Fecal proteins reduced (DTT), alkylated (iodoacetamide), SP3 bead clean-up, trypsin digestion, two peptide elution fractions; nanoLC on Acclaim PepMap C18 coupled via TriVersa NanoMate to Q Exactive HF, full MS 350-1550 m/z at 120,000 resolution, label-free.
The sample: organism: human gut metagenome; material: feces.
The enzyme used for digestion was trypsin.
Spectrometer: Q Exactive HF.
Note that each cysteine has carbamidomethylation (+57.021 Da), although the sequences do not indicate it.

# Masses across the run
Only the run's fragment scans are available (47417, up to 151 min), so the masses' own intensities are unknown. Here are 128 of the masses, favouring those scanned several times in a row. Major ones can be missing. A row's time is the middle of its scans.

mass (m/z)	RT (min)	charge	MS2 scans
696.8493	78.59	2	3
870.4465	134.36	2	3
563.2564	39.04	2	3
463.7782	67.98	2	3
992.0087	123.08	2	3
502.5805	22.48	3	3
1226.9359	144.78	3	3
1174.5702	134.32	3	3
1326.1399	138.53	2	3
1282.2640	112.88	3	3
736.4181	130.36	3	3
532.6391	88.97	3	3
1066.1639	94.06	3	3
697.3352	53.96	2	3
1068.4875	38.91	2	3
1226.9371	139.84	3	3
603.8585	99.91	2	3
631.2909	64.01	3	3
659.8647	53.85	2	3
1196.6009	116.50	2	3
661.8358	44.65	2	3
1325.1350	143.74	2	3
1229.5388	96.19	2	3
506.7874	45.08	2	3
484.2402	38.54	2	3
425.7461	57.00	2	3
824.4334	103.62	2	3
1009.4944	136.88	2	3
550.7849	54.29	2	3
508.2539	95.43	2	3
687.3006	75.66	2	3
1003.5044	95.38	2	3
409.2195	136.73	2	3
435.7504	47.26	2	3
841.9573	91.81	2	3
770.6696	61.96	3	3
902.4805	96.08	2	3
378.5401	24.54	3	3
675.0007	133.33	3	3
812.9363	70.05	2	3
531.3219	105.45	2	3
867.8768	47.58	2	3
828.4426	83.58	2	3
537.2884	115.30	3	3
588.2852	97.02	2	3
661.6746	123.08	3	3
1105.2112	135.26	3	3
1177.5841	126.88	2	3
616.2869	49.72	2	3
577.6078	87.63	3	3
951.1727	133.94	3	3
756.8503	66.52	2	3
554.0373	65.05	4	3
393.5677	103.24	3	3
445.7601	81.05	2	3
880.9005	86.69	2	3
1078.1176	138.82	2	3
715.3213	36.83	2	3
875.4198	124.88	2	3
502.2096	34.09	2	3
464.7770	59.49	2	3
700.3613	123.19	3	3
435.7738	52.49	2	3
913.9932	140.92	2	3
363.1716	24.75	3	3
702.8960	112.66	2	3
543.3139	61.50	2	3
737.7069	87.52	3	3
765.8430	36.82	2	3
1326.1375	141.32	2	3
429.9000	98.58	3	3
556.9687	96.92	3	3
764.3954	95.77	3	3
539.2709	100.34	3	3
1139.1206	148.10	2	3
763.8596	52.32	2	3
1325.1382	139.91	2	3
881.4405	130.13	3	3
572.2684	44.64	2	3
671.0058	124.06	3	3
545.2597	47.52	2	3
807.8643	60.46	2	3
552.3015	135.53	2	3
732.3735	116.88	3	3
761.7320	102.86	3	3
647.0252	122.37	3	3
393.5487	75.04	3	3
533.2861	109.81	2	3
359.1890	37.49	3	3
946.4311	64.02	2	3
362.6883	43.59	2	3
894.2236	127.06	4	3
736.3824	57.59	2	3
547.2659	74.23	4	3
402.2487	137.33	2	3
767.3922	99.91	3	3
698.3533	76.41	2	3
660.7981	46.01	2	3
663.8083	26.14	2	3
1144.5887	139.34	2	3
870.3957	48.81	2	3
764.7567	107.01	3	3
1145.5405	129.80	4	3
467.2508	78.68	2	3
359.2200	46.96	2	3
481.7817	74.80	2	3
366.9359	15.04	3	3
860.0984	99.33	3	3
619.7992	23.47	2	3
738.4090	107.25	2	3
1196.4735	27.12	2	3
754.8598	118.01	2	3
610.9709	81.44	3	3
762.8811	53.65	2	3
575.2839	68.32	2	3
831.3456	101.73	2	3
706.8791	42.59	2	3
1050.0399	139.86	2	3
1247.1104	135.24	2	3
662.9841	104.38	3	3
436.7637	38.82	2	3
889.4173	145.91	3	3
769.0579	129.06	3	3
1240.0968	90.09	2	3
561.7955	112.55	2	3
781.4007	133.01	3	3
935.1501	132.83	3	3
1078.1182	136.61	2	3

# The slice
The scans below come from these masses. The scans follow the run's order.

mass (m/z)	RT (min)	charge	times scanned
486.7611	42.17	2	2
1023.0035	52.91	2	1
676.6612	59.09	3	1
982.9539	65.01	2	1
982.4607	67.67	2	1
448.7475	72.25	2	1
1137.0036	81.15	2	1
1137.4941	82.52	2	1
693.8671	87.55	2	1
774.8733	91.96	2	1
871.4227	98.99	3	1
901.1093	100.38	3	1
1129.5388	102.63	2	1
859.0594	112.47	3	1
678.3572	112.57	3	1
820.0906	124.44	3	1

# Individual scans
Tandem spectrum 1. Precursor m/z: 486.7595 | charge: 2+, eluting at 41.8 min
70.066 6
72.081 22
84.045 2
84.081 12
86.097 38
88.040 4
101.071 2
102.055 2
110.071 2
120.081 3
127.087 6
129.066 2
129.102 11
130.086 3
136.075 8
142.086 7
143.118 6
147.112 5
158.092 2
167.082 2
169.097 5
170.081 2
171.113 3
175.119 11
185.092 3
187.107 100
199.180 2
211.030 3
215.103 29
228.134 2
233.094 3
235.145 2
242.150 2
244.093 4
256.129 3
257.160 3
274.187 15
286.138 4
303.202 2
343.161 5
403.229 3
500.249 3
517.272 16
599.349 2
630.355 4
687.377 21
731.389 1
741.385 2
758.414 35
Candidate peptides:
- DVAGINEVR, probability 0.99
Ions assigned: 72.081 imm(V) | 84.045 imm(E-H2O) | 86.097 imm(L/I) | 88.040 a1 | 101.071 int. AG-CO | 102.055 imm(E) | 129.066 int. AG | 143.118 int. VA-CO | 158.092 y1-NH3 | 171.113 int. VA | 175.119 y1 | 187.107 a2 | 215.103 b2 | 228.134 int. IN | 242.150 int. AGI | 244.093 int. NE | 257.160 y2-NH3 | 274.187 y2 | 286.138 b3 | 343.161 b4 | 403.229 y3 | 500.249 y4-NH3 | 517.272 y4 | 630.355 y5 | 687.377 y6 | 741.385 y7-NH3 | 758.414 y7

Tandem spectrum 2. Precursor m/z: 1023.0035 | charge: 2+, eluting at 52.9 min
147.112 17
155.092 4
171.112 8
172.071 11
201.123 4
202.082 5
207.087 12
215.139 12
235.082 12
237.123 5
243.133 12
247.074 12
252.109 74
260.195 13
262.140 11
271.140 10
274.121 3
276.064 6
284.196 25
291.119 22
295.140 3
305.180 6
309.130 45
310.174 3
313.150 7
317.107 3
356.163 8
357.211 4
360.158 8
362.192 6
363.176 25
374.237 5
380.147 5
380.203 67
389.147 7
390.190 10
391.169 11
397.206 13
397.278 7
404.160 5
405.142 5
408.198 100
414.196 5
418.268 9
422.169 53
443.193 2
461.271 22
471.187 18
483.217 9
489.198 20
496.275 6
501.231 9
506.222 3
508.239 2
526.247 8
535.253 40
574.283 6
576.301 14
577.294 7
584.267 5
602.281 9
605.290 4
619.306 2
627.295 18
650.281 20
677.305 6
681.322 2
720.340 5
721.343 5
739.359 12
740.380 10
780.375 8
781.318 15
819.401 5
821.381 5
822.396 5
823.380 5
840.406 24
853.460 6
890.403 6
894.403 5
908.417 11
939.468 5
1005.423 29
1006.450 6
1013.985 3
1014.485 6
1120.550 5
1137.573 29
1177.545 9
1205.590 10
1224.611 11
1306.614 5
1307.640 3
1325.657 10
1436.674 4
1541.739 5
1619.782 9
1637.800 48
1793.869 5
Candidate peptides:
- HNGVPSQTSPTVTYDSNLK, probability 0.99
Ions assigned: 147.112 y1 | 172.071 int. NG | 201.123 int. TV | 202.082 int. SN | 235.082 b2-NH3 | 252.109 b2 | 260.195 y2 | 271.140 int. NGV | 291.119 b3-H2O | 295.140 int. PSQ-H2O | 309.130 b3 | 313.150 int. PSQ | 317.107 int. DSN | 357.211 y3-NH3 | 374.237 y3 | 380.147 int. TYD | 380.203 a4 | 390.190 b4-H2O | 391.169 b4-NH3 | 408.198 b4 | 414.196 int. PSQT | 461.271 y4 | 501.231 int. PSQTS | 576.301 y5 | 720.340 b7 | 721.343 y6-H2O | 739.359 y6 | 819.401 y15++ | 821.381 b8 | 822.396 y7-H2O | 823.380 y7-NH3 | 840.406 y7 | 890.403 b9-H2O | 908.417 b9 | 939.468 y8 | 1013.985 prec-H2O++ | 1014.485 prec-NH3++ | 1120.550 y10-NH3 | 1137.573 y10 | 1205.590 b12 | 1224.611 y11 | 1307.640 y12-H2O | 1325.657 y12 | 1436.674 y13-NH3 | 1619.782 y15-H2O | 1637.800 y15 | 1793.869 y17

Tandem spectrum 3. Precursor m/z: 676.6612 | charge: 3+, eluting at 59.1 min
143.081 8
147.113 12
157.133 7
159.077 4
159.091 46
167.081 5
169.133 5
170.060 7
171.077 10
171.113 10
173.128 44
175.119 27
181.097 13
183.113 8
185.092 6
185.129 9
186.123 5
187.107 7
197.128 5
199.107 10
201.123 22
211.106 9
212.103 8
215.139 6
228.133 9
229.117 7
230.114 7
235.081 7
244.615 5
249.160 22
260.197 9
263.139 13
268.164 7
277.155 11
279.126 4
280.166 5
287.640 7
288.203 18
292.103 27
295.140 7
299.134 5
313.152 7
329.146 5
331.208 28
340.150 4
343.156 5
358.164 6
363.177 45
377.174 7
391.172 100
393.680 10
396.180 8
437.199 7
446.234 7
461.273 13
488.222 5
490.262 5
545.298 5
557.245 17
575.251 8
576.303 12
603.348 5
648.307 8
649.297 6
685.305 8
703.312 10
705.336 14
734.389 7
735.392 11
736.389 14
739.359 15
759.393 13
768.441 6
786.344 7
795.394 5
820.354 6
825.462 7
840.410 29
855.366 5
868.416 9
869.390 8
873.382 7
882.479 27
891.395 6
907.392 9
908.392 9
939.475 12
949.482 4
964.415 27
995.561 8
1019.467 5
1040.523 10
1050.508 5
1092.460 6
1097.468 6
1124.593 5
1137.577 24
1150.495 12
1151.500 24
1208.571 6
Against scan 2, the neutral mass is about 17.03 Da lighter. The peaks in common include scan 2's y1, y2, y4, y5, y6, y7, y8 and y10. Shifted by that mass: scan 2's b2 to 235.081, b3 to 292.103, b4 to 391.172, b7 to 703.312, b9 to 891.395.
Candidate peptides:
- HN[Ammonia-loss]GVPSQTSPTVTYDSNLK, probability 0.70
Ions assigned: 147.113 y1 | 235.081 b2 | 244.615 b5++ | 260.197 y2 | 279.126 b6-H2O++ | 292.103 b3 | 295.140 int. PSQ-H2O | 313.152 int. PSQ | 343.156 b7-H2O++ | 363.177 a4 | 391.172 b4 | 393.680 b8-H2O++ | 437.199 b9-H2O++ | 461.273 y4 | 488.222 b5 | 557.245 b6-H2O | 575.251 b6 | 576.303 y5 | 685.305 b7-H2O | 703.312 b7 | 739.359 y6 | 786.344 b8-H2O | 840.410 y7 | 873.382 b9-H2O | 891.395 b9 | 939.475 y8 | 1040.523 y9 | 1137.577 y10

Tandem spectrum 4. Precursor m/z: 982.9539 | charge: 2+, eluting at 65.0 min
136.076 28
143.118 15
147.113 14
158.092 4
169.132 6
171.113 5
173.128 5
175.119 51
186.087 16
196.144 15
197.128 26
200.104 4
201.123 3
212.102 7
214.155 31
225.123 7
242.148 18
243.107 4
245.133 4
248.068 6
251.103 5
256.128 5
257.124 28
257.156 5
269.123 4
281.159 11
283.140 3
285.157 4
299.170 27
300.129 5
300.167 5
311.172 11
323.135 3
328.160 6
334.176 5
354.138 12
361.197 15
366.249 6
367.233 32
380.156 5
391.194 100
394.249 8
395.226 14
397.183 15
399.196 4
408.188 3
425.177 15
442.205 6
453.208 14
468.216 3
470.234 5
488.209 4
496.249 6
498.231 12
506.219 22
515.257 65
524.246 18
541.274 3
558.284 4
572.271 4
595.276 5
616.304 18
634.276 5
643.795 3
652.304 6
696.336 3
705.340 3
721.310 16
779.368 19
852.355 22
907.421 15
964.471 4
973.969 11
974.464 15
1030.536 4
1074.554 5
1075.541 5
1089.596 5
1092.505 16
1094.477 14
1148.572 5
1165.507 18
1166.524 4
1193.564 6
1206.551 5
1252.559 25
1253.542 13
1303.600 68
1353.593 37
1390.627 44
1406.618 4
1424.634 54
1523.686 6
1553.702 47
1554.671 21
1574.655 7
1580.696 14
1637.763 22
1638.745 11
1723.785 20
Candidate peptides:
- AANAGGVATSALEMSQN[Deamidated]SER, probability 0.98
Ions assigned: 158.092 y1-NH3 | 175.119 y1 | 186.087 int. AGG | 243.107 int. NAG | 257.124 b3 | 285.157 int. AGGV | 300.129 int. NAGG | 300.167 a4 | 328.160 b4 | 391.194 y3 | 425.177 b6-NH3 | 442.205 b6 | 488.209 y4-H2O | 506.219 y4 | 524.246 b7-NH3 | 541.274 b7 | 595.276 b8-NH3 | 634.276 y5 | 696.336 b9-NH3 | 721.310 y6 | 852.355 y7 | 1094.477 y9 | 1165.507 y10 | 1252.559 y11 | 1353.593 y12 | 1406.618 y13-H2O | 1424.634 y13 | 1523.686 y14 | 1580.696 y15 | 1637.763 y16

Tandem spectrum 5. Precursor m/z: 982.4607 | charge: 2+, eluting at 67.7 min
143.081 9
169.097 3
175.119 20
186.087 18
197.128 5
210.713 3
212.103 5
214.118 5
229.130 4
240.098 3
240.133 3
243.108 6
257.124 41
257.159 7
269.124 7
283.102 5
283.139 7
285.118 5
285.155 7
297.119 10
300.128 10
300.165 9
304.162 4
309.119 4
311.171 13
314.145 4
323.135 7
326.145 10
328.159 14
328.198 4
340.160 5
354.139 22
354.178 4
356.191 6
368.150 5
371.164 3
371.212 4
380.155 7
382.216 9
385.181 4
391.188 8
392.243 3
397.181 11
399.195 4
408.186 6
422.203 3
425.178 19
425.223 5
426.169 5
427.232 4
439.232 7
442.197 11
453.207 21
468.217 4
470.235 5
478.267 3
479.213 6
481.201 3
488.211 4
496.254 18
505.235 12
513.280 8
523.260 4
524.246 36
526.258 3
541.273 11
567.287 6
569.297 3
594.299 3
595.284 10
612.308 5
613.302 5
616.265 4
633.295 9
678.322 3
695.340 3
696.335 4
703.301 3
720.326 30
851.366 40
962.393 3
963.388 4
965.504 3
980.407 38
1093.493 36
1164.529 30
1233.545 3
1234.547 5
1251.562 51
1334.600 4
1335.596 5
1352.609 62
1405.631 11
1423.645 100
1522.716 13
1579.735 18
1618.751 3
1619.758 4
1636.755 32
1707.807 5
Compared with scan 4, this peptide measures about 0.99 Da lighter. Recurring here: that scan's b3, b4, b7, y1 and y3. Shifted by that mass: scan 4's y4 to 505.235, y5 to 633.295, y6 to 720.326, y7 to 851.366, y9 to 1093.493.
Candidate peptides:
- AANAGGVATSALEMSQNSER, probability 0.99
Ions assigned: 143.081 b2 | 175.119 y1 | 186.087 int. AN | 214.118 int. GGV | 229.130 a3 | 240.098 b3-NH3 | 243.108 int. QN | 257.124 b3 | 285.155 int. AGGV | 300.128 int. NAGG | 300.165 a4 | 304.162 y2 | 314.145 int. ANAG | 328.159 b4 | 385.181 b5 | 391.188 y3 | 425.178 b6-NH3 | 488.211 y4-NH3 | 505.235 y4 | 513.280 a7 | 523.260 b7-H2O | 524.246 b7-NH3 | 541.273 b7 | 594.299 b8-H2O | 595.284 b8-NH3 | 612.308 b8 | 616.265 y5-NH3 | 633.295 y5 | 695.340 b9-H2O | 696.335 b9-NH3 | 703.301 y6-NH3 | 720.326 y6 | 851.366 y7 | 962.393 y8-H2O | 963.388 y8-NH3 | 980.407 y8 | 1093.493 y9 | 1164.529 y10 | 1233.545 y11-H2O | 1251.562 y11 | 1334.600 y12-H2O | 1335.596 y12-H2O iso1 | 1352.609 y12 | 1405.631 y13-H2O | 1423.645 y13 | 1522.716 y14 | 1579.735 y15 | 1618.751 y16-H2O | 1619.758 y16-H2O iso1 | 1636.755 y16 | 1707.807 y17

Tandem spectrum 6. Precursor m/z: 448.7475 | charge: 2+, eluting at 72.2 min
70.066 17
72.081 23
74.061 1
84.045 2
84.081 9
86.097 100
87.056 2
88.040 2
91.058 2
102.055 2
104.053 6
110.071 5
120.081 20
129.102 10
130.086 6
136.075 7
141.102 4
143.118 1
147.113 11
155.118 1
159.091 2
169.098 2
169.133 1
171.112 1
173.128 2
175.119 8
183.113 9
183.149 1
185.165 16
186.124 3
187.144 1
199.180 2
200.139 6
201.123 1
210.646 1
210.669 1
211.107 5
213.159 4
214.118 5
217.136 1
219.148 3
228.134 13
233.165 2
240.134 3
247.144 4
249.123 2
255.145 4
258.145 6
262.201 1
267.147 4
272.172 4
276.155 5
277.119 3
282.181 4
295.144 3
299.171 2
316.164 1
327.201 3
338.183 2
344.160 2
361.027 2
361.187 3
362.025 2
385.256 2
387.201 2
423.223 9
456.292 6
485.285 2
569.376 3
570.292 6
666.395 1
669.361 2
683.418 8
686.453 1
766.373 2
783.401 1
Candidate peptides:
- LNVFFEK, probability 0.99
Ions assigned: 72.081 imm(V) | 84.045 imm(E-H2O) | 84.081 imm(K-NH3) | 86.097 imm(L/I) | 87.056 imm(N) | 102.055 imm(E) | 120.081 imm(F) | 129.102 y1-H2O | 130.086 y1-NH3 | 147.113 y1 | 186.124 int. NV-CO | 200.139 a2 | 211.107 b2-NH3 | 214.118 int. NV | 219.148 int. VF-CO | 228.134 b2 | 247.144 int. VF | 249.123 int. FE-CO | 258.145 y2-H2O | 267.147 int. FF-CO | 276.155 y2 | 277.119 int. FE | 295.144 int. FF | 327.201 b3 | 361.187 int. NVF | 423.223 y3 | 570.292 y4 | 669.361 y5 | 766.373 y6-NH3 | 783.401 y6

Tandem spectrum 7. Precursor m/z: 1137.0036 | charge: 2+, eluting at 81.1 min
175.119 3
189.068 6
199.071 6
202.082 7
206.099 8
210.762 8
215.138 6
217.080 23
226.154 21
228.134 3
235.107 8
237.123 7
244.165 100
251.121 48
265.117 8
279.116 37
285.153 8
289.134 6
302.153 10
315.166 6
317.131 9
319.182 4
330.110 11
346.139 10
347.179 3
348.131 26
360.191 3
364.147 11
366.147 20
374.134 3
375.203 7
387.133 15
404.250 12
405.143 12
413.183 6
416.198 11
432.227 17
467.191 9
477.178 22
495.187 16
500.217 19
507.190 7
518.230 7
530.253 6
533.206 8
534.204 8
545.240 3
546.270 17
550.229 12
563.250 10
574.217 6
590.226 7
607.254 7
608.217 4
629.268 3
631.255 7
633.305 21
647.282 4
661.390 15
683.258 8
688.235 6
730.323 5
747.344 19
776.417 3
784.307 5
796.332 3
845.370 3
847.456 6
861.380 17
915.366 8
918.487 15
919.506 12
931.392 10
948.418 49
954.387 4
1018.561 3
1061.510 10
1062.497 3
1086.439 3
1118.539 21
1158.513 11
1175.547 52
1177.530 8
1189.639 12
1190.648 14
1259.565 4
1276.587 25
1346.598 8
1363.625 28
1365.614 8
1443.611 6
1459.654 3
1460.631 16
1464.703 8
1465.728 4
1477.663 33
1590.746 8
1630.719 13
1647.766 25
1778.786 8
Candidate peptides:
- MFSEMGLNSTGGLSNNSNGMPK, probability 0.99
Ions assigned: 189.068 int. MG | 199.071 int. SE-H2O | 202.082 int. NS | 217.080 int. SE | 226.154 y2-H2O | 228.134 int. LN | 235.107 int. FS | 244.165 y2 | 251.121 a2 | 279.116 b2 | 285.153 int. GLN | 302.153 int. MGL | 315.166 int. LNS | 346.139 int. FSE-H2O | 348.131 b3-H2O | 364.147 int. FSE | 366.147 b3 | 375.203 y3 | 405.143 int. SEMG | 416.198 int. MGLN | 432.227 y4 | 477.178 b4-H2O | 495.187 b4 | 546.270 y5 | 608.217 b5-H2O | 633.305 y6 | 683.258 b6 | 730.323 y7-NH3 | 747.344 y7 | 796.332 b7 | 861.380 y8 | 931.392 y9-NH3 | 948.418 y9 | 1061.510 y10 | 1118.539 y11 | 1158.513 y12-NH3 | 1175.547 y12 | 1259.565 y13-NH3 | 1276.587 y13 | 1346.598 y14-NH3 | 1363.625 y14 | 1459.654 y15-H2O | 1460.631 y15-NH3 | 1477.663 y15 | 1590.746 y16 | 1630.719 y17-NH3 | 1647.766 y17 | 1778.786 y18

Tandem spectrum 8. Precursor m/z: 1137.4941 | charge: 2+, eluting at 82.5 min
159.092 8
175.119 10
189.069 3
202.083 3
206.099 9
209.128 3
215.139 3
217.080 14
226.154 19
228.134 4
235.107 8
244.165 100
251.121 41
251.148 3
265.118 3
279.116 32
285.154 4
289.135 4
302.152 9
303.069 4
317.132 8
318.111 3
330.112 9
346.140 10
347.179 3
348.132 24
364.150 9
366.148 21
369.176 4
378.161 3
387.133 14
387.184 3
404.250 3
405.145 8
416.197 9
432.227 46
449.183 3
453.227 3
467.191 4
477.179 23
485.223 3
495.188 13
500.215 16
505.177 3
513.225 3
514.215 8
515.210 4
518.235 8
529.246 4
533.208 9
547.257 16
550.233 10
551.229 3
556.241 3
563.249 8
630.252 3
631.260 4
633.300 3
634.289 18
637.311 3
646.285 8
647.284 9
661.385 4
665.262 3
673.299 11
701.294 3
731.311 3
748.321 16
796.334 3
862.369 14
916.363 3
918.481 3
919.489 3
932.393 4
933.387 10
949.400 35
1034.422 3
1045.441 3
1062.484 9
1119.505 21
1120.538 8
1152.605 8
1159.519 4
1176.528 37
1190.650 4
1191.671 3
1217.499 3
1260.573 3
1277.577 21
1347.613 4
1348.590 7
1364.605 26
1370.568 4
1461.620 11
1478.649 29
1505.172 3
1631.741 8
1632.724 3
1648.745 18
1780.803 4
Compared with scan 7, this peptide measures about 0.98 Da heavier. Recurring here: scan 7's b2, b3, b4, b7, y2 and y4. Moved by the same mass: that scan's y5 to 547.257, y6 to 634.289, y7 to 748.321, y8 to 862.369, y9 to 949.400.
Candidate peptides:
- MFSEMGLNSTGGLSNNSN[Deamidated]GMPK, probability 0.99
Ions assigned: 189.069 int. MG | 202.083 int. NS | 217.080 int. SE | 226.154 y2-H2O | 228.134 int. LN | 235.107 int. FS | 244.165 y2 | 251.121 a2 | 279.116 b2 | 285.154 int. GLN | 302.152 int. MGL | 318.111 int. EMG | 346.140 int. FSE-H2O | 364.150 int. FSE | 366.148 b3 | 405.145 int. SEMG | 416.197 int. MGLN | 432.227 y4 | 467.191 a4 | 477.179 b4-H2O | 495.188 b4 | 547.257 y5 | 634.289 y6 | 748.321 y7 | 796.334 b7 | 862.369 y8 | 949.400 y9 | 1062.484 y10 | 1119.505 y11 | 1176.528 y12 | 1277.577 y13 | 1364.605 y14 | 1461.620 y15-NH3 | 1478.649 y15 | 1631.741 y17-NH3 | 1648.745 y17

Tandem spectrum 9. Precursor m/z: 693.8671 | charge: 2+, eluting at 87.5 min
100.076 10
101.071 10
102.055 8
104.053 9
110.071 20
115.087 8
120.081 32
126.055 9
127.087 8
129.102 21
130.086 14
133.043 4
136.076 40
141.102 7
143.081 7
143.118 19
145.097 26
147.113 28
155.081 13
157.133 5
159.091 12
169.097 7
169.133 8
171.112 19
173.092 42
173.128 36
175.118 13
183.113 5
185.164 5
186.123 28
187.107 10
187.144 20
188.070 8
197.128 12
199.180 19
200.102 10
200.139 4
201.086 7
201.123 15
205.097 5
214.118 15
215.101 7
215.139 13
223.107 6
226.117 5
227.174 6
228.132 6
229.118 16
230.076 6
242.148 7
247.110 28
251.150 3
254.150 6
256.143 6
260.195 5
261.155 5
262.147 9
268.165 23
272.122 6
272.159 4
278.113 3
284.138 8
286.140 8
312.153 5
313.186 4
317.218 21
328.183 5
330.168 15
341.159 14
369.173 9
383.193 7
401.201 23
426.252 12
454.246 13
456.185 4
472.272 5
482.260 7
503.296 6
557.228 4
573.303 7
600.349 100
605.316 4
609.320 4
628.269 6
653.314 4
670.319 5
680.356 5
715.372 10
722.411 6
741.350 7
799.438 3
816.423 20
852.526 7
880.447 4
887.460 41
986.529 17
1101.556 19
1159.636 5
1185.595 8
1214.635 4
Candidate peptides:
- ATLDVATDPWGIK, probability 0.99
Ions assigned: 129.102 y1-H2O | 130.086 y1-NH3 | 145.097 a2 | 147.113 y1 | 155.081 b2-H2O | 159.091 imm(W) | 173.092 b2 | 254.150 int. VAT-H2O | 260.195 y2 | 268.165 b3-H2O | 272.159 int. VAT | 286.140 int. DVA | 312.153 int. TLD-H2O | 317.218 y3 | 328.183 int. LDV | 330.168 int. TLD | 341.159 int. PWG | 383.193 b4-H2O | 401.201 b4 | 454.246 int. PWGI | 456.185 int. DPWG | 482.260 b5-H2O | 503.296 y4 | 600.349 y5 | 715.372 y6 | 816.423 y7 | 887.460 y8 | 986.529 y9 | 1101.556 y10 | 1214.635 y11

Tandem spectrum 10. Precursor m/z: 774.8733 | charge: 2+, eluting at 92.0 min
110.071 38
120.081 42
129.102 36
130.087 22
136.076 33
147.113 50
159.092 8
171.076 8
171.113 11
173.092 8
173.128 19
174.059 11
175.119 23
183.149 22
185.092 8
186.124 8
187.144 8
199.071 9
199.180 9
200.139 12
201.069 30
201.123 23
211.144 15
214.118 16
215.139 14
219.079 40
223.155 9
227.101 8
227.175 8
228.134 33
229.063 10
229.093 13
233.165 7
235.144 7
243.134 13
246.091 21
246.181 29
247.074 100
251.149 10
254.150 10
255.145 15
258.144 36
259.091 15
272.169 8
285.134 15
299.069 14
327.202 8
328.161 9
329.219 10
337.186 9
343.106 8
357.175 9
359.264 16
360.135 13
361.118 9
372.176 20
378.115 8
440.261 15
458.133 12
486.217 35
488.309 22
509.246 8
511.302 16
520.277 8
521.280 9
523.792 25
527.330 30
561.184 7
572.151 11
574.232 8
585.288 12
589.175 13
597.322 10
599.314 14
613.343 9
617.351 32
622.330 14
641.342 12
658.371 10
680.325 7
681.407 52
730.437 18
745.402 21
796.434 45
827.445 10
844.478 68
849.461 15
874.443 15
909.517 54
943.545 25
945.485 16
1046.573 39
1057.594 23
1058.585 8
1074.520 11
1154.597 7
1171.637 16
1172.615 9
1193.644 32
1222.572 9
Candidate peptides:
- MDMNNVNIEEIVK, probability 0.99
Ions assigned: 129.102 y1-H2O | 130.087 y1-NH3 | 147.113 y1 | 219.079 a2 | 229.063 b2-H2O | 246.181 y2 | 247.074 b2 | 327.202 int. VNI | 328.161 int. NNV | 357.175 int. NIE | 359.264 y3 | 360.135 int. MNN | 361.118 int. DMN | 372.176 int. IEE | 378.115 b3 | 486.217 int. NIEE | 488.309 y4 | 589.175 b5-NH3 | 617.351 y5 | 730.437 y6 | 827.445 y7-NH3 | 844.478 y7 | 943.545 y8 | 1057.594 y9 | 1154.597 y10-NH3 | 1171.637 y10

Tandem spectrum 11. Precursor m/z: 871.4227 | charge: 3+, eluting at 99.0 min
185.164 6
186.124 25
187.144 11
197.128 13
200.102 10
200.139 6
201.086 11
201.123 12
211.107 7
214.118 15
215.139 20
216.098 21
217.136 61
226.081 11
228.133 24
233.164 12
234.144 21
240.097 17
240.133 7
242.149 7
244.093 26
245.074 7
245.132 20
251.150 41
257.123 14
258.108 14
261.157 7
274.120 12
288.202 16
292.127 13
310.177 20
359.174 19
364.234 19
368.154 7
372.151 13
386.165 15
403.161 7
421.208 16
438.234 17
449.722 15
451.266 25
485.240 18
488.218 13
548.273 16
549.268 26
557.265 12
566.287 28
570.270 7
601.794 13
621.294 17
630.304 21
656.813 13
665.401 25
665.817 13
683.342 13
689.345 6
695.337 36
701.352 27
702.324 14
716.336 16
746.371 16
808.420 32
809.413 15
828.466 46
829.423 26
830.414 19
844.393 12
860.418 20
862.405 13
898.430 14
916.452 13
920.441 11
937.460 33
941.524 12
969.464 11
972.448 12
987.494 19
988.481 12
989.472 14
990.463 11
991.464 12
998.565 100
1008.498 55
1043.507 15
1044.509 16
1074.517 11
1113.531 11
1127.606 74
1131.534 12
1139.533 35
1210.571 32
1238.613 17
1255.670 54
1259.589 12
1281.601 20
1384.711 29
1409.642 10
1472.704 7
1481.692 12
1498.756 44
Candidate peptides:
- IHISSYQSASGAGAAAMAELEQQYK with an M+1 precursor, probability 0.99
Ions assigned: 200.102 int. AGA | 211.107 y3-NH3++ | 214.118 int. AAA | 216.098 int. ASG | 251.150 b2 | 257.123 int. GAGA | 274.120 int. AAM | 310.177 y2 | 364.234 b3 | 368.154 int. EQQ-H2O | 386.165 int. EQQ | 403.161 int. AMAE | 421.208 y3-NH3 | 438.234 y3 | 449.722 b8-H2O++ | 451.266 b4 | 485.240 b9-H2O++ | 549.268 y4-NH3 | 557.265 b11-H2O++ | 566.287 y4 | 570.270 y9++ | 601.794 b12++ | 621.294 b13-H2O++ | 630.304 b13++ | 656.813 b14-H2O++ | 665.817 b14++ | 683.342 b6-H2O | 695.337 y5 | 701.352 b6 | 808.420 y6 | 829.423 b7 | 898.430 b8-H2O | 916.452 b8 | 920.441 y7-NH3 | 937.460 y7 | 969.464 b9-H2O | 987.494 b9 | 991.464 y8-NH3 | 1008.498 y8 | 1074.517 b10 | 1113.531 b11-H2O | 1131.534 b11 | 1139.533 y9 | 1210.571 y10 | 1259.589 b13 | 1281.601 y11 | 1472.704 b16

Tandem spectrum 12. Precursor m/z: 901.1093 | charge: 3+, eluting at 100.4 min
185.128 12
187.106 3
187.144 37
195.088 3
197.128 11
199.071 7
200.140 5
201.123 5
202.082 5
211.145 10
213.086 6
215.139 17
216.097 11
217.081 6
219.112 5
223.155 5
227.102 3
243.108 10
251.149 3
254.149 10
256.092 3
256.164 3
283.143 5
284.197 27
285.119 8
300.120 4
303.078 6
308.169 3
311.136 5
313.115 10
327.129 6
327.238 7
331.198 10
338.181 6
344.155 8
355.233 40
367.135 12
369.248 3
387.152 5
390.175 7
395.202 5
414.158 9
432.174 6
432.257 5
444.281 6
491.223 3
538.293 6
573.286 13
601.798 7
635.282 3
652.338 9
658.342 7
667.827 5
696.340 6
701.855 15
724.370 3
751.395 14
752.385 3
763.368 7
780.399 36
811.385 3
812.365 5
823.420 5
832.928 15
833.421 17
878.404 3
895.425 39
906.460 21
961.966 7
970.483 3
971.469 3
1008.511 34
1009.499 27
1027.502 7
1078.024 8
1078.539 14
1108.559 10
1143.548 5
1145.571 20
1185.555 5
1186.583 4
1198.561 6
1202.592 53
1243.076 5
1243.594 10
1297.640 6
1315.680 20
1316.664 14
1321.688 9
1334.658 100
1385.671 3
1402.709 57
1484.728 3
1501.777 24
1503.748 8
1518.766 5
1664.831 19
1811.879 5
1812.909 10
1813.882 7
Candidate peptides:
- LTGGSETNQFYVSLGHIDQNSLYR with an M+2 precursor, probability 0.99
Ions assigned: 187.106 int. VS | 187.144 a2 | 195.088 int. GH | 197.128 b2-H2O | 199.071 int. SE-H2O | 201.123 int. SL | 202.082 int. NS | 215.139 b2 | 216.097 int. TN | 217.081 int. SE | 223.155 int. HI-CO | 243.108 int. NQ | 251.149 int. HI | 254.149 b3-H2O | 283.143 int. FY-CO | 308.169 int. LGH | 311.136 int. FY | 338.181 y2 | 344.155 int. TNQ | 390.175 int. NQF | 395.202 int. SLGH | 432.174 int. SETN | 491.223 int. TNQF | 538.293 y4 | 573.286 y9++ | 601.798 y10++ | 652.338 y5 | 658.342 y11++ | 701.855 y12++ | 751.395 y13++ | 763.368 y6-NH3 | 780.399 y6 | 832.928 y14++ | 878.404 y7-NH3 | 895.425 y7 | 906.460 y15++ | 961.966 y16-NH3++ | 970.483 y16++ | 1008.511 y8 | 1027.502 y17++ | 1078.024 y18++ | 1145.571 y9 | 1185.555 y10-NH3 | 1198.561 b11 | 1202.592 y10 | 1243.076 y22++ | 1297.640 y11-H2O | 1315.680 y11 | 1385.671 y12-NH3 | 1402.709 y12 | 1484.728 y13-NH3 | 1501.777 y13 | 1664.831 y14 | 1811.879 y15

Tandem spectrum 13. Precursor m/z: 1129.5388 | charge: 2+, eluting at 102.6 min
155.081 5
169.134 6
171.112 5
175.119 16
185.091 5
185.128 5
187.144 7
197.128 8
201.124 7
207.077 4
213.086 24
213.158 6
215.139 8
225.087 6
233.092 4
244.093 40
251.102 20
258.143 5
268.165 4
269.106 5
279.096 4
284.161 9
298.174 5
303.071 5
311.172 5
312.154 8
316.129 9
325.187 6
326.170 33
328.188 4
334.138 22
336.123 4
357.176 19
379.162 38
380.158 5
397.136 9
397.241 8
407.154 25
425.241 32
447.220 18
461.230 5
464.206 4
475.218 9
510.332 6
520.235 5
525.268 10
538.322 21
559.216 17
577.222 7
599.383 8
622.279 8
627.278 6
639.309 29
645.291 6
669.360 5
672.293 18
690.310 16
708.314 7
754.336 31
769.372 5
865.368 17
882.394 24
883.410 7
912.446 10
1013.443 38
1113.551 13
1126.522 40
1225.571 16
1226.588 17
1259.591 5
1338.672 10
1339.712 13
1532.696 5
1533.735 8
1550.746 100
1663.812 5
Candidate peptides:
- AGDYSTLPDIVLMQDNSYQK, probability 0.99
Ions assigned: 185.091 int. PD-CO | 187.144 int. TL-CO | 197.128 int. TL-H2O | 213.086 int. PD | 213.158 int. IV | 215.139 int. TL | 233.092 int. YS-H2O | 244.093 b3 | 251.102 int. YS | 258.143 y2-NH3 | 279.096 int. DY | 326.170 int. LPD | 328.188 int. DIV | 379.162 a4 | 407.154 b4 | 425.241 int. PDIV | 525.268 y4 | 538.322 int. PDIVL | 577.222 b6-H2O | 622.279 y5-NH3 | 639.309 y5 | 669.360 int. PDIVLM | 690.310 b7-H2O | 708.314 b7 | 754.336 y6 | 865.368 y7-NH3 | 882.394 y7 | 1013.443 y8 | 1126.522 y9 | 1225.571 y10 | 1338.672 y11 | 1533.735 y13-NH3 | 1550.746 y13 | 1663.812 y14

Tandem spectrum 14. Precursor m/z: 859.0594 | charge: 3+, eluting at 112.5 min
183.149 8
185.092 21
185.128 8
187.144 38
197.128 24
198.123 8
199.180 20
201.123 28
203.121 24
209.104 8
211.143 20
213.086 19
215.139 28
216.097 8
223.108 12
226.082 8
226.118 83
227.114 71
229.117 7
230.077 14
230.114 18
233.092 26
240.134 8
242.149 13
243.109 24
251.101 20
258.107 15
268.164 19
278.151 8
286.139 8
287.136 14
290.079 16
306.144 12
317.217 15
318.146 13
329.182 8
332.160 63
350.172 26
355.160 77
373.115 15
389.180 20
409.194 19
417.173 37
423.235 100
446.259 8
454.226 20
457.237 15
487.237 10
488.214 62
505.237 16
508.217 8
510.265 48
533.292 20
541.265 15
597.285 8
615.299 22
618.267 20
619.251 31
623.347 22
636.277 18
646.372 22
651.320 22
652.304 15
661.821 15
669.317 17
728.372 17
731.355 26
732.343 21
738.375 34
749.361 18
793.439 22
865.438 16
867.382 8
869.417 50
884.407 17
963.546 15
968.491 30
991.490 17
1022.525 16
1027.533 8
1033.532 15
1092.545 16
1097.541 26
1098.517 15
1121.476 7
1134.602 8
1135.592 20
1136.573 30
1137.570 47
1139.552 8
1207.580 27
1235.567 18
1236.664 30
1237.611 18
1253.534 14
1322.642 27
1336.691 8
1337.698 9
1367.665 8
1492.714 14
Candidate peptides:
- QTGFAMLCETNPQEVMDLSPVAH, probability 0.99
Ions assigned: 209.104 y2-H2O | 213.086 b2-NH3 | 227.114 y2 | 230.114 b2 | 268.164 int. PVA | 287.136 b3 | 306.144 int. TGF | 355.160 int. PQE | 417.173 b4-NH3 | 423.235 y4 | 454.226 int. PQEV | 487.237 b5-H2O | 488.214 b5-NH3 | 505.237 b5 | 510.265 y5 | 618.267 b6-H2O | 619.251 b6-NH3 | 623.347 y6 | 636.277 b6 | 661.821 y12++ | 731.355 b7-H2O | 732.343 b7-NH3 | 738.375 y7 | 749.361 b7 | 869.417 y8 | 968.491 y9 | 1097.541 y10 | 1121.476 b10-H2O | 1207.580 y11-H2O | 1253.534 b11 | 1322.642 y12

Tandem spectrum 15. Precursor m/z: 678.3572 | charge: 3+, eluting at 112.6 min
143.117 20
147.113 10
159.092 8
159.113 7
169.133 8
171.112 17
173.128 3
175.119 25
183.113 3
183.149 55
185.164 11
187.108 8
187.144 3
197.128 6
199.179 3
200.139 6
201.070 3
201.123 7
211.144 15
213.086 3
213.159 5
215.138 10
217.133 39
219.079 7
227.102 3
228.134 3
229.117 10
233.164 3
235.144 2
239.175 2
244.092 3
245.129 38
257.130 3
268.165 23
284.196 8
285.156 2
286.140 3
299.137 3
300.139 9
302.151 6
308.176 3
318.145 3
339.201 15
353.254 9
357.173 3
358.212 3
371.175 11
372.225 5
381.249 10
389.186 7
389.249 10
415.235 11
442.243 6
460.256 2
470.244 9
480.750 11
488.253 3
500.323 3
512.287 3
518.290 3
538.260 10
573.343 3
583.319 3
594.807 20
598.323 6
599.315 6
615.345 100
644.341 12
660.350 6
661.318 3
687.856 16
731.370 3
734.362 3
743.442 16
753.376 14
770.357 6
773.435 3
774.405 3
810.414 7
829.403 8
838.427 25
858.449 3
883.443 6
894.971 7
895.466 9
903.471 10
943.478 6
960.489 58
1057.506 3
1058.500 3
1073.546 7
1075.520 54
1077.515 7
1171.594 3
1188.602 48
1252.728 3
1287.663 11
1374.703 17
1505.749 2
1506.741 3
Candidate peptides:
- FPIGLMSVIDGCKPETLR, probability 0.99
Ions assigned: 143.117 int. IG-CO | 159.113 int. SV-CO | 171.112 int. IG | 175.119 y1 | 183.149 int. PI-CO | 185.164 int. VI-CO | 187.108 int. SV | 187.144 int. TL-CO | 197.128 int. TL-H2O | 201.070 int. MS-H2O | 201.123 int. ID-CO | 211.144 int. PI | 213.159 int. VI | 215.138 int. TL | 217.133 a2 | 219.079 int. MS | 227.102 int. PE | 229.117 int. ID | 245.129 b2 | 268.165 int. PIG | 284.196 int. IGL | 286.140 int. IDG | 302.151 int. GLM | 308.176 y5++ | 358.212 b3 | 372.225 y6++ | 381.249 int. PIGL | 389.186 int. GLMS | 389.249 y3 | 415.235 b4 | 480.750 y8++ | 512.287 int. PIGLM | 518.290 y4 | 538.260 y9++ | 594.807 y10++ | 598.323 y5-NH3 | 615.345 y5 | 644.341 y11++ | 687.856 y12++ | 743.442 y6 | 753.376 y13++ | 838.427 y15++ | 894.971 y16++ | 895.466 y16++ iso1 | 903.471 y7 | 943.478 y8-NH3 | 960.489 y8 | 1057.506 y9-H2O | 1058.500 y9-NH3 | 1075.520 y9 | 1188.602 y10 | 1287.663 y11 | 1374.703 y12 | 1505.749 y13 | 1506.741 y13 iso1

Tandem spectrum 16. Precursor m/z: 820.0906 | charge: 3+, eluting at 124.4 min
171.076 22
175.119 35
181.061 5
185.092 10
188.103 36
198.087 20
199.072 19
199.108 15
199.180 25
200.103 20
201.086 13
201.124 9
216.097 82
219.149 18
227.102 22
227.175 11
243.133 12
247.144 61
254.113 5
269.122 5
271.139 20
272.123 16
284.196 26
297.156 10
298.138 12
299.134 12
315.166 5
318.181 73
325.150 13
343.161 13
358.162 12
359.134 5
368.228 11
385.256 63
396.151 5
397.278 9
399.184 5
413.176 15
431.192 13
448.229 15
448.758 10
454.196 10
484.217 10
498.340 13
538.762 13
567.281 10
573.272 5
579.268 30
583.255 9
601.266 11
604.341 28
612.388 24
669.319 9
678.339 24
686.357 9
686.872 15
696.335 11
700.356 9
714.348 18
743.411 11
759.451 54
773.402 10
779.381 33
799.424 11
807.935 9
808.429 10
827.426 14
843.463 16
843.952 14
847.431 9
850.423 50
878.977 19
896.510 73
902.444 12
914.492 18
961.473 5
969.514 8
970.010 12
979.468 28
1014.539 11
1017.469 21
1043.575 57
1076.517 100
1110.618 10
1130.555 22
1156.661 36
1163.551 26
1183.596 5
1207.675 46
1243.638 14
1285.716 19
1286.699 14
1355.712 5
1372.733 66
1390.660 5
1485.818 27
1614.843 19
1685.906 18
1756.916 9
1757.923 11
Candidate peptides:
- NTNTAQAAAELSELFHFNIPLR with an M+1 precursor, probability 0.99
Ions assigned: 175.119 y1 | 188.103 a2 | 198.087 b2-H2O | 199.072 b2-NH3 | 200.103 int. AQ | 201.086 int. AE | 201.124 int. LS | 216.097 b2 | 243.133 int. EL | 254.113 int. AAE-H2O | 271.139 int. AQA | 272.123 int. AAE | 343.161 int. AAAE | 368.228 y3-NH3 | 385.256 y3 | 413.176 b4-H2O | 431.192 b4 | 448.758 y7++ | 484.217 b5-H2O | 498.340 y4 | 612.388 y5 | 686.872 y11++ | 743.411 y12++ | 759.451 y6 | 799.424 y13-NH3++ | 807.935 y13++ | 843.463 y14++ | 878.977 y15++ | 896.510 y7 | 914.492 y16++ | 969.514 y17-H2O++ | 970.010 y17-NH3++ | 1043.575 y8 | 1076.517 b20-H2O++ | 1156.661 y9 | 1285.716 y10 | 1355.712 y11-NH3 | 1372.733 y11 | 1485.818 y12 | 1614.843 y13 | 1685.906 y14 | 1756.916 y15 | 1757.923 y15 iso1

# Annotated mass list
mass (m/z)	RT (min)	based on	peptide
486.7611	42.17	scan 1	DVAGINEVR
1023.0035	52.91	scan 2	HNGVPSQTSPTVTYDSNLK
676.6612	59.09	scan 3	HN[Ammonia-loss]GVPSQTSPTVTYDSNLK (uncertain)
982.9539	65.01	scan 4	AANAGGVATSALEMSQN[Deamidated]SER
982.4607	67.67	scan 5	AANAGGVATSALEMSQNSER
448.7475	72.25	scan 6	LNVFFEK
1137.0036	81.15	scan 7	MFSEMGLNSTGGLSNNSNGMPK
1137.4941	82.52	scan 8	MFSEMGLNSTGGLSNNSN[Deamidated]GMPK
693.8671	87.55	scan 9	ATLDVATDPWGIK
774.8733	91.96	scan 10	MDMNNVNIEEIVK
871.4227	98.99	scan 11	IHISSYQSASGAGAAAMAELEQQYK with an M+1 precursor
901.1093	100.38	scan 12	LTGGSETNQFYVSLGHIDQNSLYR with an M+2 precursor
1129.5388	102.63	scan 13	AGDYSTLPDIVLMQDNSYQK
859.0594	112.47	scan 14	QTGFAMLCETNPQEVMDLSPVAH
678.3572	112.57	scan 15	FPIGLMSVIDGCKPETLR
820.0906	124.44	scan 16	NTNTAQAAAELSELFHFNIPLR with an M+1 precursor